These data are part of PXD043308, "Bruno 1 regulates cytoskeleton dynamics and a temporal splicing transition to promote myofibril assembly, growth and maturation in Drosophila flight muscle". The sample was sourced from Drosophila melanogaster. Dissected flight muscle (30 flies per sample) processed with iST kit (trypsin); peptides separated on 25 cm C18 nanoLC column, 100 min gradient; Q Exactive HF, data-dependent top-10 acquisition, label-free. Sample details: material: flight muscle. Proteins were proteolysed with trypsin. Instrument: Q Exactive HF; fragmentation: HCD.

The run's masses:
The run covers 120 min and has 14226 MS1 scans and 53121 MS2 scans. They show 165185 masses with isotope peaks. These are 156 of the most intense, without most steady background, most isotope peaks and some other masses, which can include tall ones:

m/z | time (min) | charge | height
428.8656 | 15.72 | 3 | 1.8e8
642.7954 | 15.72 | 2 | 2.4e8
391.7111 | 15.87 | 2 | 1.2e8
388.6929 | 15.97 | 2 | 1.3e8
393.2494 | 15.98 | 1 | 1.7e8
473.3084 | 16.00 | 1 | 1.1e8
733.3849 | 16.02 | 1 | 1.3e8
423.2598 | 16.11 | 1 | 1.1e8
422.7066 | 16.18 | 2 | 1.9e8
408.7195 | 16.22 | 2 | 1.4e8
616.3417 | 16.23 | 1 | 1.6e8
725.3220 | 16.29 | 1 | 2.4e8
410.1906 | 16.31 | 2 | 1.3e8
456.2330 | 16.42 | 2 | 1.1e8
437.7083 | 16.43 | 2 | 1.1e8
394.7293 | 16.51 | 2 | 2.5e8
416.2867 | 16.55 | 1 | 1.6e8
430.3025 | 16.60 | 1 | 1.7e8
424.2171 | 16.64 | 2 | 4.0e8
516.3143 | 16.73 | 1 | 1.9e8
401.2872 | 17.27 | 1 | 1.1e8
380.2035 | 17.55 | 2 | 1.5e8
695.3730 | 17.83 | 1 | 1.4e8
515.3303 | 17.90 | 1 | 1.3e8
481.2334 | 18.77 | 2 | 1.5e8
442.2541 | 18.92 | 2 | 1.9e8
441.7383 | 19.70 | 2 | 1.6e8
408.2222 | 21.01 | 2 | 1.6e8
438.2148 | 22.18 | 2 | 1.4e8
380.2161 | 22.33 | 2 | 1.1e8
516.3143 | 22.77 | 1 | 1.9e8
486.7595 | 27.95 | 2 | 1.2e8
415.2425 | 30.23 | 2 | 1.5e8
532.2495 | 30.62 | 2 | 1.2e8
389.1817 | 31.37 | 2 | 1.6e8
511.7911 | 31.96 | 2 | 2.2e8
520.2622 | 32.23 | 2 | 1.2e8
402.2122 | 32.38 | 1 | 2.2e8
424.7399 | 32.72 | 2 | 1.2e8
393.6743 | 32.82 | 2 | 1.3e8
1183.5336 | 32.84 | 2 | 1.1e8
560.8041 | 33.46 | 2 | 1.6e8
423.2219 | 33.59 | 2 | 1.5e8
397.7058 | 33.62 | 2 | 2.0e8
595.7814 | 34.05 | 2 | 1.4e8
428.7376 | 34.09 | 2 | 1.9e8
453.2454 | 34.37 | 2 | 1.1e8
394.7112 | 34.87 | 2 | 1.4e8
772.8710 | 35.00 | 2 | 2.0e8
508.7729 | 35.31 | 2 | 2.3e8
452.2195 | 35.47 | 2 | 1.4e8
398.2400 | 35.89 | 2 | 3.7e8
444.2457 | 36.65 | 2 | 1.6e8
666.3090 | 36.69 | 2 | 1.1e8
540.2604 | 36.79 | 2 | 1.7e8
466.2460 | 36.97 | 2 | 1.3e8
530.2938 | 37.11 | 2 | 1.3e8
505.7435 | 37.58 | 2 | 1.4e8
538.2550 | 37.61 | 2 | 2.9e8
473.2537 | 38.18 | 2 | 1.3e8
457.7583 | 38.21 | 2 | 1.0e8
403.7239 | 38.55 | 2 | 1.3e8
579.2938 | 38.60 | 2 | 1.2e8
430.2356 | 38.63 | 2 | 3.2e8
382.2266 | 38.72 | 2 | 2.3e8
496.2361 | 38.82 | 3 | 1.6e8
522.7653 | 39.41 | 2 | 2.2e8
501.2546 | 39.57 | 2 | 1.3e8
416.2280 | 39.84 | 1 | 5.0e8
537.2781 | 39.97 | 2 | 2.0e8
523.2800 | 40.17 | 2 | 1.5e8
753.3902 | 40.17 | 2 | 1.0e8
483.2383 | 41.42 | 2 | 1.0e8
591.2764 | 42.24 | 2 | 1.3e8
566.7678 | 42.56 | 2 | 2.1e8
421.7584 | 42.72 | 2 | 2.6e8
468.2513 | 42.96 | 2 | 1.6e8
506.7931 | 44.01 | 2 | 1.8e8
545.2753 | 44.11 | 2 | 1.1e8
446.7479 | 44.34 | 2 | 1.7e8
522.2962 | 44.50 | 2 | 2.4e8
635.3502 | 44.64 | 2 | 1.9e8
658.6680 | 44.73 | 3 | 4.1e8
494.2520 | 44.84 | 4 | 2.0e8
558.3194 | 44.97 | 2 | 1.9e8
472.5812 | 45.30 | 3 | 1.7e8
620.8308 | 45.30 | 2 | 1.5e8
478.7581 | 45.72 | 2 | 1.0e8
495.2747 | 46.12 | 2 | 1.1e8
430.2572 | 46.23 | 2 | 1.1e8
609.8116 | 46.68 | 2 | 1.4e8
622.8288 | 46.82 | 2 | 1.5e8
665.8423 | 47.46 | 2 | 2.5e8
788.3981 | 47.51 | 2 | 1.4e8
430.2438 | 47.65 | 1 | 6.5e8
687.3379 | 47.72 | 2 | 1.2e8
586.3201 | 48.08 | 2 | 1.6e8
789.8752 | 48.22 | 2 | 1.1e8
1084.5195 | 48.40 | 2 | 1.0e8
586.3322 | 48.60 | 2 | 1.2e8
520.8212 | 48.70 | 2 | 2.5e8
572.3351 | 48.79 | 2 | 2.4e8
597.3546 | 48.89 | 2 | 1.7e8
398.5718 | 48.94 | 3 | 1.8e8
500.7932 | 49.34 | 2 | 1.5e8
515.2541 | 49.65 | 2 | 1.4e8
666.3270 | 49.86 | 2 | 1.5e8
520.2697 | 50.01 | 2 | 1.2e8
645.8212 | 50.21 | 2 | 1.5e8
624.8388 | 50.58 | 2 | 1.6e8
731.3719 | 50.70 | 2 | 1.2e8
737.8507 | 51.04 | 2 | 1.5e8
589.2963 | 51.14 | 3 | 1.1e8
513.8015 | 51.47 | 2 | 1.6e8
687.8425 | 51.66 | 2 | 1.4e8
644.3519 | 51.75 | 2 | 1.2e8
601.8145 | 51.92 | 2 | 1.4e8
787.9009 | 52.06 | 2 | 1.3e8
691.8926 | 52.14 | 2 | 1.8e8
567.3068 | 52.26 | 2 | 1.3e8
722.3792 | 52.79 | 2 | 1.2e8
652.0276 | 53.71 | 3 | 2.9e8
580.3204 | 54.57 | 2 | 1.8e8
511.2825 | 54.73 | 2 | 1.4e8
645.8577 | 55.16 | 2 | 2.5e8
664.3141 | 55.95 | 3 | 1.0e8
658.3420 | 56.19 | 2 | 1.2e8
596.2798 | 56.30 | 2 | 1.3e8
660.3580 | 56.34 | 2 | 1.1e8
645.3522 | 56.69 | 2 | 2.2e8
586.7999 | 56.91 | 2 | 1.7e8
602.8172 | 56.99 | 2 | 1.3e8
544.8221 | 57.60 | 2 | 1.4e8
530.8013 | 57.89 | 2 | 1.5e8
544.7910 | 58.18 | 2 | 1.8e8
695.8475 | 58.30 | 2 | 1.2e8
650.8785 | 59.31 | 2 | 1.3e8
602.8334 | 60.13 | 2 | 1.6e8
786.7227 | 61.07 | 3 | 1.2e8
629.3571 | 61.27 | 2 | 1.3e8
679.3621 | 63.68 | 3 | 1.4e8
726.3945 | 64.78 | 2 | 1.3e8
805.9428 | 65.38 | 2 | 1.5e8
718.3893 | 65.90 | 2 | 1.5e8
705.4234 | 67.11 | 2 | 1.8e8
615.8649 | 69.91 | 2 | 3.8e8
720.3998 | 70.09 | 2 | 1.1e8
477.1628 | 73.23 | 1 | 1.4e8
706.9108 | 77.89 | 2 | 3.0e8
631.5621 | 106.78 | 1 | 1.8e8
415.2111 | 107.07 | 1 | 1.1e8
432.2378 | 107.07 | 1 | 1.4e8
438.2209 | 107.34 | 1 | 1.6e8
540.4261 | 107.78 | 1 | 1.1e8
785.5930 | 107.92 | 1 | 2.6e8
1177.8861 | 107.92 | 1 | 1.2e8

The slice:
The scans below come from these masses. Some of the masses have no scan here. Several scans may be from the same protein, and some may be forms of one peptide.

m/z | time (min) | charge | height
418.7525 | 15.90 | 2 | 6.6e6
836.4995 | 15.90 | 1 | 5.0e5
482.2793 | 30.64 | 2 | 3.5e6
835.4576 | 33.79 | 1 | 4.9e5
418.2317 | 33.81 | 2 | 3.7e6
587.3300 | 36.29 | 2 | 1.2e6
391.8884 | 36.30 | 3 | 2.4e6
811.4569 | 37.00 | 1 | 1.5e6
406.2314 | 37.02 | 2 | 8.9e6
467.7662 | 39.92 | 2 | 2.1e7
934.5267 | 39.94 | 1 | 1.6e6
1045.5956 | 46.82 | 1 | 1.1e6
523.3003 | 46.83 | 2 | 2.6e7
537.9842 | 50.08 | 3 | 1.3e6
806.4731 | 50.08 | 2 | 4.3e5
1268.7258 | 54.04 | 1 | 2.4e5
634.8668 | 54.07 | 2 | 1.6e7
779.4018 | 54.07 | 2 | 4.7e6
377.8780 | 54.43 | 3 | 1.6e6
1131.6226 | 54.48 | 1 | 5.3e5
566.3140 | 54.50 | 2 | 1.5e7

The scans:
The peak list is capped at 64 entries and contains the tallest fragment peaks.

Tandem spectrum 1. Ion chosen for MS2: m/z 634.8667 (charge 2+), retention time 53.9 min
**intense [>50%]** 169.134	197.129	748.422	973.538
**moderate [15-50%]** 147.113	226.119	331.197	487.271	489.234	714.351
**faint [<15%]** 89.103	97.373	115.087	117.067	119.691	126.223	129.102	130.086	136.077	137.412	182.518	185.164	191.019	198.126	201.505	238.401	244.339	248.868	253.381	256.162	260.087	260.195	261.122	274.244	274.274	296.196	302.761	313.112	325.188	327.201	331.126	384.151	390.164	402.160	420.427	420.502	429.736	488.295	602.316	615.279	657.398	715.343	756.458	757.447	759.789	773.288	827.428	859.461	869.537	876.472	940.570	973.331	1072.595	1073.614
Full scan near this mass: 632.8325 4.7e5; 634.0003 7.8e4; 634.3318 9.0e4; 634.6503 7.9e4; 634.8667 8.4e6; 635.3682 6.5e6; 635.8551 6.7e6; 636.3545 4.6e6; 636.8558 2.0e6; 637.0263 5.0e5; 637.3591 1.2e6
Interpretation: VPVPQPYEVIK, 99%
From: LD27203p (Vajk4, Q7K0W4)
Peak labels: y1 at 147.113 | y2 at 260.195 | y6 at 748.422 | y7 at 876.472 | y8 at 973.538 | y8 2+ at 487.271 | y9 at 1072.595 | b2 at 197.129 | b3 at 296.196 | y1-H2O at 129.102 | y1-NH3 at 130.086 | y7-NH3 at 859.461 | y7-H2O 2+ at 429.736 | a2 at 169.134 | int. PQ at 226.119 | int. PY at 261.122 | int. VPQ at 325.188 | int. PYE at 390.164 | int. PYEV at 489.234 | int. PYEVI at 602.316 | int. PQPYE at 615.279 | Imm-Y at 136.077

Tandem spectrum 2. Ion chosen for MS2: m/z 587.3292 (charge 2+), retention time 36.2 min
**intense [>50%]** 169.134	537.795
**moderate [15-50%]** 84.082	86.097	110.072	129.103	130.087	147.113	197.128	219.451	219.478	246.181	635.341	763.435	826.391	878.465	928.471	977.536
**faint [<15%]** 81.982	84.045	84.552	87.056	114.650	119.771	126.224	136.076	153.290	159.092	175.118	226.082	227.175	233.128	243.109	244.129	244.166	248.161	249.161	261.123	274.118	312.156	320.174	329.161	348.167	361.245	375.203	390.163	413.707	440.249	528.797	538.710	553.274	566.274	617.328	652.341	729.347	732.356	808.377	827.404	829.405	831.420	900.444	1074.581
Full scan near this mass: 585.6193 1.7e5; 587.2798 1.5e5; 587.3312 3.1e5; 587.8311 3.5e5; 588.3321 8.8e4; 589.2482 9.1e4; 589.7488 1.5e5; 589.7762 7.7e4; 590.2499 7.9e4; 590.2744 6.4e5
Interpretation: VPVDKPYEVK, 99%
From: LD27203p (Vajk4, Q7K0W4)
Peak labels: y1 at 147.113 | y2 at 246.181 | y5 at 635.341 | y6 at 763.435 | y7 at 878.465 | y8 at 977.536 | y9 at 1074.581 | y9 2+ at 537.795 | b2 at 197.128 | b8 at 928.471 | y1-H2O at 129.103 | y1-NH3 at 130.087 | y5-H2O at 617.328 | a2 at 169.134 | int. PY-CO at 233.128 | int. DK at 244.129 | int. PY at 261.123 | int. PVD at 312.156 | int. PYE at 390.163 | int. PVDK at 440.249 | Imm-E-H2O at 84.045 | Imm-K-NH3 at 84.082 | Imm-Y at 136.076

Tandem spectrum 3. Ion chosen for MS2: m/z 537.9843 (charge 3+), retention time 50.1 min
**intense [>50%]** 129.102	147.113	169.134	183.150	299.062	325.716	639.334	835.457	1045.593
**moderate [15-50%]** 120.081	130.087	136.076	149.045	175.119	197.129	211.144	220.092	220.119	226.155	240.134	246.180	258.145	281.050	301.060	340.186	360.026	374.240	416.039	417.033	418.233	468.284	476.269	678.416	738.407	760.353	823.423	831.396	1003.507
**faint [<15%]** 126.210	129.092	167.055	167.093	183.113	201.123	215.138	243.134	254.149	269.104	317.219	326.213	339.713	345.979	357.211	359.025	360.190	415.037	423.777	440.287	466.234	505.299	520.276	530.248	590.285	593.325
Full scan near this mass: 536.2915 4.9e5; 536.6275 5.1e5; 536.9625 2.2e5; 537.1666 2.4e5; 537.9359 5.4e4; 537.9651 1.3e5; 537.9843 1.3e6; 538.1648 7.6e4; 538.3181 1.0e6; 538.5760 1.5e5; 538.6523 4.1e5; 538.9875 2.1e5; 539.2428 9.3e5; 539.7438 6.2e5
Interpretation: VPIEKPIPVYTEVK, 99%
From: LD27203p (Vajk4, Q7K0W4)
Peak labels: y1 at 147.113 | y2 at 246.180 | y4 at 476.269 | y5 at 639.334 | y6 at 738.407 | y7 at 835.457 | y7 2+ at 418.233 | y9 at 1045.593 | b2 at 197.129 | y1-H2O at 129.102 | y1-NH3 at 130.087 | y3-H2O at 357.211 | a2 at 169.134 | int. PIE at 340.186 | int. PVY at 360.190 | int. PIEK at 468.284 | int. PVYTE at 590.285 | int. PIEKPI at 678.416 | Imm-Y at 136.076

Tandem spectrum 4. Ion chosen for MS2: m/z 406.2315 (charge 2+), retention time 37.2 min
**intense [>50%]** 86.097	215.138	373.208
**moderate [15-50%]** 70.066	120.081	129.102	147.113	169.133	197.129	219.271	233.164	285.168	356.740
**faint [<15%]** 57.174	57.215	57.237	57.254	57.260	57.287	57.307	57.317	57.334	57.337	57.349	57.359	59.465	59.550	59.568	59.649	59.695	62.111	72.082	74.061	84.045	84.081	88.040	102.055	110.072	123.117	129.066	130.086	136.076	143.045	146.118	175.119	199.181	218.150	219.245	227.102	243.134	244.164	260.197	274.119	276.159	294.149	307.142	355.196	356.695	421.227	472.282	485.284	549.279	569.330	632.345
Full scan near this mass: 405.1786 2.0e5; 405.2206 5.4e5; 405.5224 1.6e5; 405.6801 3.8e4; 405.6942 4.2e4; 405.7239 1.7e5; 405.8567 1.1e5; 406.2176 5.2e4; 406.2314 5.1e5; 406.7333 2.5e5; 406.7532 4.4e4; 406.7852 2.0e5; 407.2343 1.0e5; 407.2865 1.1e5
Interpretation: EIPVPEK, 98%
From: LD27203p (Vajk4, Q7K0W4)
Peak labels: y1 at 147.113 | y2 at 276.159 | y3 at 373.208 | y4 at 472.282 | y5 at 569.330 | y5 2+ at 285.168 | b2 at 243.134 | y1-H2O at 129.102 | y1-NH3 at 130.086 | y3-H2O at 355.196 | a1 at 102.055 | a2 at 215.138 | int. PV-CO at 169.133 | int. PV at 197.129 | int. PE at 227.102 | Imm-P at 70.066 | Imm-V at 72.082 | Imm-E-H2O at 84.045 | Imm-K-NH3 at 84.081 | Imm-L/I at 86.097

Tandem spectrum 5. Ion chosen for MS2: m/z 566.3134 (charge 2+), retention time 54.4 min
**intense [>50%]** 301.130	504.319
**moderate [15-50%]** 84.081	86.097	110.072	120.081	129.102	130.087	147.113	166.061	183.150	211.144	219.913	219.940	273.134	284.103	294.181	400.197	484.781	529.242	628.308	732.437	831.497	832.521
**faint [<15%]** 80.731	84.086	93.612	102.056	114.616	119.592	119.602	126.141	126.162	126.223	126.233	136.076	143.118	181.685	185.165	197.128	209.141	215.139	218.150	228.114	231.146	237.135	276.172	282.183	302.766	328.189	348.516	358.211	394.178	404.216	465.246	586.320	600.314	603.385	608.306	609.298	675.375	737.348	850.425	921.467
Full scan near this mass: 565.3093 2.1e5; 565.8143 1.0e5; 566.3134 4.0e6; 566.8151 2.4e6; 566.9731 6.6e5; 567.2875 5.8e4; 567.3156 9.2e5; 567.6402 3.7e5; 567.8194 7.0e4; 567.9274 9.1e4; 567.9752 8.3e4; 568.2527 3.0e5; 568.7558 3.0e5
Interpretation: YHVEVPIFK, 99%
From: LD27203p (Vajk4, Q7K0W4)
Peak labels: y1 at 147.113 | y2 at 294.181 | y4 at 504.319 | y5 at 603.385 | y7 at 831.497 | y8 2+ at 484.781 | b2 at 301.130 | b3 at 400.197 | b4 at 529.242 | b5 at 628.308 | y1-H2O at 129.102 | y1-NH3 at 130.087 | y2-H2O at 276.172 | a2 at 273.134 | a5 at 600.314 | int. PI-CO at 183.150 | int. VP at 197.128 | int. HV-CO at 209.141 | int. PI at 211.144 | int. HV at 237.135 | int. VEV at 328.189 | int. PIF at 358.211 | int. HVEV at 465.246 | Imm-K-NH3 at 84.081 | Imm-L/I at 86.097 | Imm-E at 102.056 | Imm-H at 110.072 | Imm-F at 120.081 | Imm-Y at 136.076

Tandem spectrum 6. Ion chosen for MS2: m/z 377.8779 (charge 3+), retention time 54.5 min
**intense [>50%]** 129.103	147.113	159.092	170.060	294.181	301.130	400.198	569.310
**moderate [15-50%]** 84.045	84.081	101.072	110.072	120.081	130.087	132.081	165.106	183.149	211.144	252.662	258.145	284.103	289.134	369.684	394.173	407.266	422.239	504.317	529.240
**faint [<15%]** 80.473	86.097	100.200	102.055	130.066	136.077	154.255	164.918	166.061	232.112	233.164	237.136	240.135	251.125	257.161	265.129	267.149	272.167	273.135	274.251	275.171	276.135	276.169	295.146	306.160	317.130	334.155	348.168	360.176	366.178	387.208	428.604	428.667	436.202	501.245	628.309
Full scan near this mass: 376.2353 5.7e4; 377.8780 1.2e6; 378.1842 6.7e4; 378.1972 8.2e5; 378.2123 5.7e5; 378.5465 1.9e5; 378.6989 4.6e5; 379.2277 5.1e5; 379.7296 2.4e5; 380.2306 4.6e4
Same neutral mass as scan 5, at another charge and at about the same time. The peaks in common include scan 5's b2, b3, b4, b5, y1, y2 and y4.
Interpretation: YHVEVPIFK, 99%
From: LD27203p (Vajk4, Q7K0W4)
Peak labels: y1 at 147.113 | y2 at 294.181 | y3 at 407.266 | y4 at 504.317 | y4 2+ at 252.662 | b2 at 301.130 | b3 at 400.198 | b4 at 529.240 | b5 at 628.309 | y1-H2O at 129.103 | y1-NH3 at 130.087 | y2-H2O at 276.169 | a2 at 273.135 | a4 at 501.245 | int. HVE-H2O at 348.168 | int. HVE at 366.178 | Imm-E-H2O at 84.045 | Imm-K-NH3 at 84.081 | Imm-L/I at 86.097 | Imm-E at 102.055 | Imm-H at 110.072 | Imm-F at 120.081 | Imm-Y at 136.077

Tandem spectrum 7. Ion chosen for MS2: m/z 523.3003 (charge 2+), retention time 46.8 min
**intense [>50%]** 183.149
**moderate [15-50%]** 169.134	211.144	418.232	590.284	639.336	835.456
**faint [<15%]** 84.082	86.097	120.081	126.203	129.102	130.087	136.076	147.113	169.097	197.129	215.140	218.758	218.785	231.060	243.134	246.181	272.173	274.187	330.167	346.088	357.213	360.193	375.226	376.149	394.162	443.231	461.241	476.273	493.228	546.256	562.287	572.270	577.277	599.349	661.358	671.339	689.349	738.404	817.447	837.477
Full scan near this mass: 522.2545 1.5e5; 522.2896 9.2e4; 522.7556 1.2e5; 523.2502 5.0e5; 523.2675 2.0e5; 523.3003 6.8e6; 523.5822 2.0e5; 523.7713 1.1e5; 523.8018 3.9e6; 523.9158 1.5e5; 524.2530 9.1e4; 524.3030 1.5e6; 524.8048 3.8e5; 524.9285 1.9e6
Against scan 3, the neutral mass is about 566.35 Da lighter. The peaks in common include scan 3's y1, y2, y4, y5, y6, y7 and y7 2+.
Interpretation: PIPVYTEVK, 99%
From: LD27203p (Vajk4, Q7K0W4)
Peak labels: y1 at 147.113 | y2 at 246.181 | y3 at 375.226 | y4 at 476.273 | y5 at 639.336 | y6 at 738.404 | y7 at 835.456 | y7 2+ at 418.232 | b2 at 211.144 | y1-H2O at 129.102 | y1-NH3 at 130.087 | y3-H2O at 357.213 | y7-H2O at 817.447 | a2 at 183.149 | int. PV-CO at 169.134 | int. PV at 197.129 | int. TEV at 330.167 | int. PVY at 360.193 | int. YTE-H2O at 376.149 | int. YTE at 394.162 | int. PVYT at 461.241 | int. VYTE at 493.228 | int. PVYTE at 590.284 | int. PVYTEV at 689.349 | Imm-K-NH3 at 84.082 | Imm-L/I at 86.097 | Imm-Y at 136.076

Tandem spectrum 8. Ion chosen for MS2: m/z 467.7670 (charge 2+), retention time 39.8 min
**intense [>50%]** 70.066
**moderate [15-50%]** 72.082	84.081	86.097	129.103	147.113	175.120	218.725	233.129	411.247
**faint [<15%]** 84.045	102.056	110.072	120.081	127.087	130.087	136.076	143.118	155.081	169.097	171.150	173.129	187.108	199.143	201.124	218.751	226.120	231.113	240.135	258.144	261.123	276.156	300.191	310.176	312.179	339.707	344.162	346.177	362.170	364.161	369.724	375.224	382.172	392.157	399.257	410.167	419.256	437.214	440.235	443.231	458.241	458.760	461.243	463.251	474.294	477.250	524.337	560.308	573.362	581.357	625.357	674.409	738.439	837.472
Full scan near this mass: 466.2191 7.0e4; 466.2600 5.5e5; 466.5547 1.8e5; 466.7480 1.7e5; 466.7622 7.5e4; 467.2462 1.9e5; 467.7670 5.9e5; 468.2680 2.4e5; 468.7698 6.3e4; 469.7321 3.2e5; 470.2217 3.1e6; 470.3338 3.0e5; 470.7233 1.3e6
Interpretation: PYTVVVEK, 99%
From: LD27203p (Vajk4, Q7K0W4)
Peak labels: y1 at 147.113 | y2 at 276.156 | y3 at 375.224 | y4 at 474.294 | y5 at 573.362 | y6 at 674.409 | y7 at 837.472 | b2 at 261.123 | b3 at 362.170 | b4 at 461.243 | b5 at 560.308 | y1-H2O at 129.103 | y1-NH3 at 130.087 | y2-H2O at 258.144 | b3-H2O at 344.162 | b4-H2O at 443.231 | a2 at 233.129 | p-H2O 2+ at 458.760 | int. VV-CO at 171.150 | int. TV-CO at 173.129 | int. VV at 199.143 | int. TV at 201.124 | int. TVV at 300.191 | Imm-P at 70.066 | Imm-V at 72.082 | Imm-E-H2O at 84.045 | Imm-K-NH3 at 84.081 | Imm-E at 102.056 | Imm-Y at 136.076

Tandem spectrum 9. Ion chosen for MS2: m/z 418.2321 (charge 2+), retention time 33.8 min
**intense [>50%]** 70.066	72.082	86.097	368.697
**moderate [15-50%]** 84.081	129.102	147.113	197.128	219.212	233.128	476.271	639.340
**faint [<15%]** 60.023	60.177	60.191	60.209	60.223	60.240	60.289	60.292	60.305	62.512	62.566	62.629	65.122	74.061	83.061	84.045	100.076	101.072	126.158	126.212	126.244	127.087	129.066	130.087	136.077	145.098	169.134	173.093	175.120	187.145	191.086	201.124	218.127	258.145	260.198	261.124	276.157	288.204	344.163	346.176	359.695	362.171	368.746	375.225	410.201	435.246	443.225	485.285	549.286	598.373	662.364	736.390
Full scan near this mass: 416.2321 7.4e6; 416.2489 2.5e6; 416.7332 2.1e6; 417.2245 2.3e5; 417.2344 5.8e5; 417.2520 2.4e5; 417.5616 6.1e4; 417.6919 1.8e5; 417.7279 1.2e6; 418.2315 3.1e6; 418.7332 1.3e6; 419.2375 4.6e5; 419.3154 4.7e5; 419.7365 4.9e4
Interpretation: VPYTVEK, 99%
From: LD27203p (Vajk4, Q7K0W4)
Peak labels: y1 at 147.113 | y2 at 276.157 | y3 at 375.225 | y4 at 476.271 | y5 at 639.340 | y6 at 736.390 | y6 2+ at 368.697 | b2 at 197.128 | y1-H2O at 129.102 | y1-NH3 at 130.087 | y2-H2O at 258.145 | y6-H2O 2+ at 359.695 | b4-H2O at 443.225 | a2 at 169.134 | int. TV at 201.124 | int. PY-CO at 233.128 | int. PY at 261.124 | int. PYT-H2O at 344.163 | int. PYT at 362.171 | Imm-P at 70.066 | Imm-V at 72.082 | Imm-T at 74.061 | Imm-E-H2O at 84.045 | Imm-K-NH3 at 84.081 | Imm-Y at 136.077

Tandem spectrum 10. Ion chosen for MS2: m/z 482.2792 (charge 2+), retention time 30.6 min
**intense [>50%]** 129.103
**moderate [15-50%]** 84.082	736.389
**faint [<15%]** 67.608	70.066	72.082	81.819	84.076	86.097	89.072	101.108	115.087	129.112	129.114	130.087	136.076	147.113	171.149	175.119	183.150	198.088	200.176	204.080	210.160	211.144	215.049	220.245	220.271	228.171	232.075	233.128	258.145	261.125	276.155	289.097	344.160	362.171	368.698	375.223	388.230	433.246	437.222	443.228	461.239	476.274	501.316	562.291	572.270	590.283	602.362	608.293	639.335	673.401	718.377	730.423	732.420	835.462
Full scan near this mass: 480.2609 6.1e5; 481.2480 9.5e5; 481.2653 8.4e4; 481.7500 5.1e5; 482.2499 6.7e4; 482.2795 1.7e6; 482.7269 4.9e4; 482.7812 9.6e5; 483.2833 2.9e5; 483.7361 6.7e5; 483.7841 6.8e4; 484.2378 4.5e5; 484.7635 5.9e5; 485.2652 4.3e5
Against scan 9, this peptide measures about 128.09 Da heavier. Shared peaks include that scan's y1, y2, y3, y4, y5, y6 and y6 2+.
Interpretation: KVPYTVEK, 99%
From: LD27203p (Vajk4, Q7K0W4)
Peak labels: y1 at 147.113 | y2 at 276.155 | y3 at 375.223 | y4 at 476.274 | y5 at 639.335 | y6 at 736.389 | y6 2+ at 368.698 | y7 at 835.462 | b2 at 228.171 | y1-H2O at 129.103 | y1-NH3 at 130.087 | y2-H2O at 258.145 | y6-H2O at 718.377 | b2-H2O at 210.160 | b2-NH3 at 211.144 | a1 at 101.108 | a2 at 200.176 | int. PYT-H2O at 344.160 | int. PYT at 362.171 | int. VPYT at 461.239 | int. PYTVE at 590.283 | Imm-P at 70.066 | Imm-V at 72.082 | Imm-K-NH3 at 84.082 | Imm-Y at 136.076

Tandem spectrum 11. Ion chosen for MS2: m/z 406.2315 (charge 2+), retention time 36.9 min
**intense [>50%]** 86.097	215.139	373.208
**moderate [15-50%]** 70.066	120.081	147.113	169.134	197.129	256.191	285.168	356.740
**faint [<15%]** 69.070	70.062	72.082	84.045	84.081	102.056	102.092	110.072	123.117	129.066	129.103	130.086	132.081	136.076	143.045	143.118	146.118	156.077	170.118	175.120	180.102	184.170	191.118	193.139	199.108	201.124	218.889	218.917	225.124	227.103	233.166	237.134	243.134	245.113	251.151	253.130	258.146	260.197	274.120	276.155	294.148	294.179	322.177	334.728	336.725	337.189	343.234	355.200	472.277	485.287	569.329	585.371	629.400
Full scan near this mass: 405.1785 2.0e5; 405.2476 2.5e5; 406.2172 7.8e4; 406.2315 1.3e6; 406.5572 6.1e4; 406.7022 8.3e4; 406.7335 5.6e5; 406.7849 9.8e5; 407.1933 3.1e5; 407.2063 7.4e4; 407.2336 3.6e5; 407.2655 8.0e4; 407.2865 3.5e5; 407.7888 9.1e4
The same precursor as scan 4 and at about the same time. Recurring here: that scan's b2, y1, y2, y3, y4, y5 and y5 2+.
Interpretation: EIPVPEK, 99%
From: LD27203p (Vajk4, Q7K0W4)
Peak labels: y1 at 147.113 | y2 at 276.155 | y3 at 373.208 | y4 at 472.277 | y5 at 569.329 | y5 2+ at 285.168 | b2 at 243.134 | y1-H2O at 129.103 | y1-NH3 at 130.086 | y2-H2O at 258.146 | y3-H2O at 355.200 | b2-H2O at 225.124 | b3-H2O at 322.177 | a1 at 102.056 | a2 at 215.139 | int. PV-CO at 169.134 | int. PV at 197.129 | int. PE-CO at 199.108 | int. PE at 227.103 | int. PVP at 294.179 | Imm-P at 70.066 | Imm-V at 72.082 | Imm-E-H2O at 84.045 | Imm-K-NH3 at 84.081 | Imm-L/I at 86.097

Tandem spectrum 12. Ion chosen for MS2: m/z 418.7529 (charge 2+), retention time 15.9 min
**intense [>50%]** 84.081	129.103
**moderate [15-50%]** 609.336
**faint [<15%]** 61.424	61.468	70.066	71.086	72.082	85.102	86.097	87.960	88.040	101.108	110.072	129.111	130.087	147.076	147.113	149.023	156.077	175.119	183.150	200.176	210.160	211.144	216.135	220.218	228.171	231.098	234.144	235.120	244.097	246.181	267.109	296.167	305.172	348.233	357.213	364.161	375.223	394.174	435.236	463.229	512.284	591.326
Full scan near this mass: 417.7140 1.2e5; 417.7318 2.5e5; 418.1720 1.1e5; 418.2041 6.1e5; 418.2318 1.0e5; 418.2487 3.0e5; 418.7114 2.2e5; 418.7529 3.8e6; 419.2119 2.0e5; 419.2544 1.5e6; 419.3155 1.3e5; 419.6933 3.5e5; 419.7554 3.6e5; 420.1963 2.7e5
Interpretation: KVPHEVK, 99%
From: LD27203p (Vajk4, Q7K0W4)
Peak labels: y1 at 147.113 | y2 at 246.181 | y3 at 375.223 | y4 at 512.284 | y5 at 609.336 | y5 2+ at 305.172 | b2 at 228.171 | b5 at 591.326 | b5 2+ at 296.167 | y1-H2O at 129.103 | y1-NH3 at 130.087 | y3-H2O at 357.213 | b2-H2O at 210.160 | b2-NH3 at 211.144 | a1 at 101.108 | a2 at 200.176 | int. PHE at 364.161 | int. VPHE at 463.229 | Imm-P at 70.066 | Imm-V at 72.082 | Imm-K-NH3 at 84.081 | Imm-H at 110.072

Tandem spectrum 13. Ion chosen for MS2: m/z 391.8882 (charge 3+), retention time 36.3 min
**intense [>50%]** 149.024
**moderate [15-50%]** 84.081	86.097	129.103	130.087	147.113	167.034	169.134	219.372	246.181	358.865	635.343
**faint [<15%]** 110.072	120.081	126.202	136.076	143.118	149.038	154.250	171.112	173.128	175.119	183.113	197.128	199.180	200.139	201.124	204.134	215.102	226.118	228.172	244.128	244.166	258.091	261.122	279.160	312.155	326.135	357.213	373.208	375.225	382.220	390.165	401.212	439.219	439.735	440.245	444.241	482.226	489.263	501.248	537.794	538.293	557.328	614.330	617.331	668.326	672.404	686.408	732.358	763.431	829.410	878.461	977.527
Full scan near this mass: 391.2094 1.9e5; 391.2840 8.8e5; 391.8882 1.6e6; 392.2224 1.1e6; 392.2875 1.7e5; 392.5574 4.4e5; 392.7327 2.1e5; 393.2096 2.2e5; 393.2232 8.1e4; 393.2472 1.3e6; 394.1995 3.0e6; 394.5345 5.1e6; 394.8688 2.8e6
The same neutral mass as scan 2, at another charge and at about the same time. Recurring here: that scan's b2, y1, y2, y5, y6, y7, y8 and y9 2+.
Interpretation: VPVDKPYEVK, 99%
From: LD27203p (Vajk4, Q7K0W4)
Peak labels: y1 at 147.113 | y2 at 246.181 | y3 at 375.225 | y4 at 538.293 | y5 at 635.343 | y6 at 763.431 | y6 2+ at 382.220 | y7 at 878.461 | y7 2+ at 439.735 | y8 at 977.527 | y8 2+ at 489.263 | y9 2+ at 537.794 | y9 3+ at 358.865 | b2 at 197.128 | y1-H2O at 129.103 | y1-NH3 at 130.087 | y2-H2O at 228.172 | y3-H2O at 357.213 | y5-H2O at 617.331 | y6-H2O 2+ at 373.208 | a2 at 169.134 | int. PVD at 312.155 | int. PYE at 390.165 | Imm-K-NH3 at 84.081 | Imm-Y at 136.076

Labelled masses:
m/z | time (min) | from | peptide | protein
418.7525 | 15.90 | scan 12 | KVPHEVK | Vajk4
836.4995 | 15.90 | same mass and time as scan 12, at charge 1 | KVPHEVK | Vajk4
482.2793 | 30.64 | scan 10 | KVPYTVEK | Vajk4
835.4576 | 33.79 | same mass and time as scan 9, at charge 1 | VPYTVEK | Vajk4
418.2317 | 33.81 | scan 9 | VPYTVEK | Vajk4
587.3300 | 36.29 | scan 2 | VPVDKPYEVK | Vajk4
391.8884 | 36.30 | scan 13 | VPVDKPYEVK | Vajk4
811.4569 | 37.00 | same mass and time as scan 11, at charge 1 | EIPVPEK | Vajk4
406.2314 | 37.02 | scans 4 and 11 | EIPVPEK | Vajk4
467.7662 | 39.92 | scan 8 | PYTVVVEK | Vajk4
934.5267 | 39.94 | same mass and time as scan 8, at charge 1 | PYTVVVEK | Vajk4
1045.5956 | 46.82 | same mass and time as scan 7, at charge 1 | PIPVYTEVK | Vajk4
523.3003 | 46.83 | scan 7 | PIPVYTEVK | Vajk4
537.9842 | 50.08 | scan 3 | VPIEKPIPVYTEVK | Vajk4
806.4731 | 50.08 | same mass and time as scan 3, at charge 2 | VPIEKPIPVYTEVK | Vajk4
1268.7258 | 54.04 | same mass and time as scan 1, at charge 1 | VPVPQPYEVIK | Vajk4
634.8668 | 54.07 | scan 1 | VPVPQPYEVIK | Vajk4
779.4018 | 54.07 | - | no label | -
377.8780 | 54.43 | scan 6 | YHVEVPIFK | Vajk4
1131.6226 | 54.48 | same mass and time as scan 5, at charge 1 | YHVEVPIFK | Vajk4
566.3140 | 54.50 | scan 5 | YHVEVPIFK | Vajk4

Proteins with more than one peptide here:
- Scans 1, 2, 3, 4, 5, 6, 7, 8, 9, 10, 11, 12 and 13: 10 peptides of LD27203p (Vajk4, Q7K0W4). These scans cover residues 73-79, 129-149, 168-174, 216-223, 262-269, 277-290 and 296-311 of its 328 residues.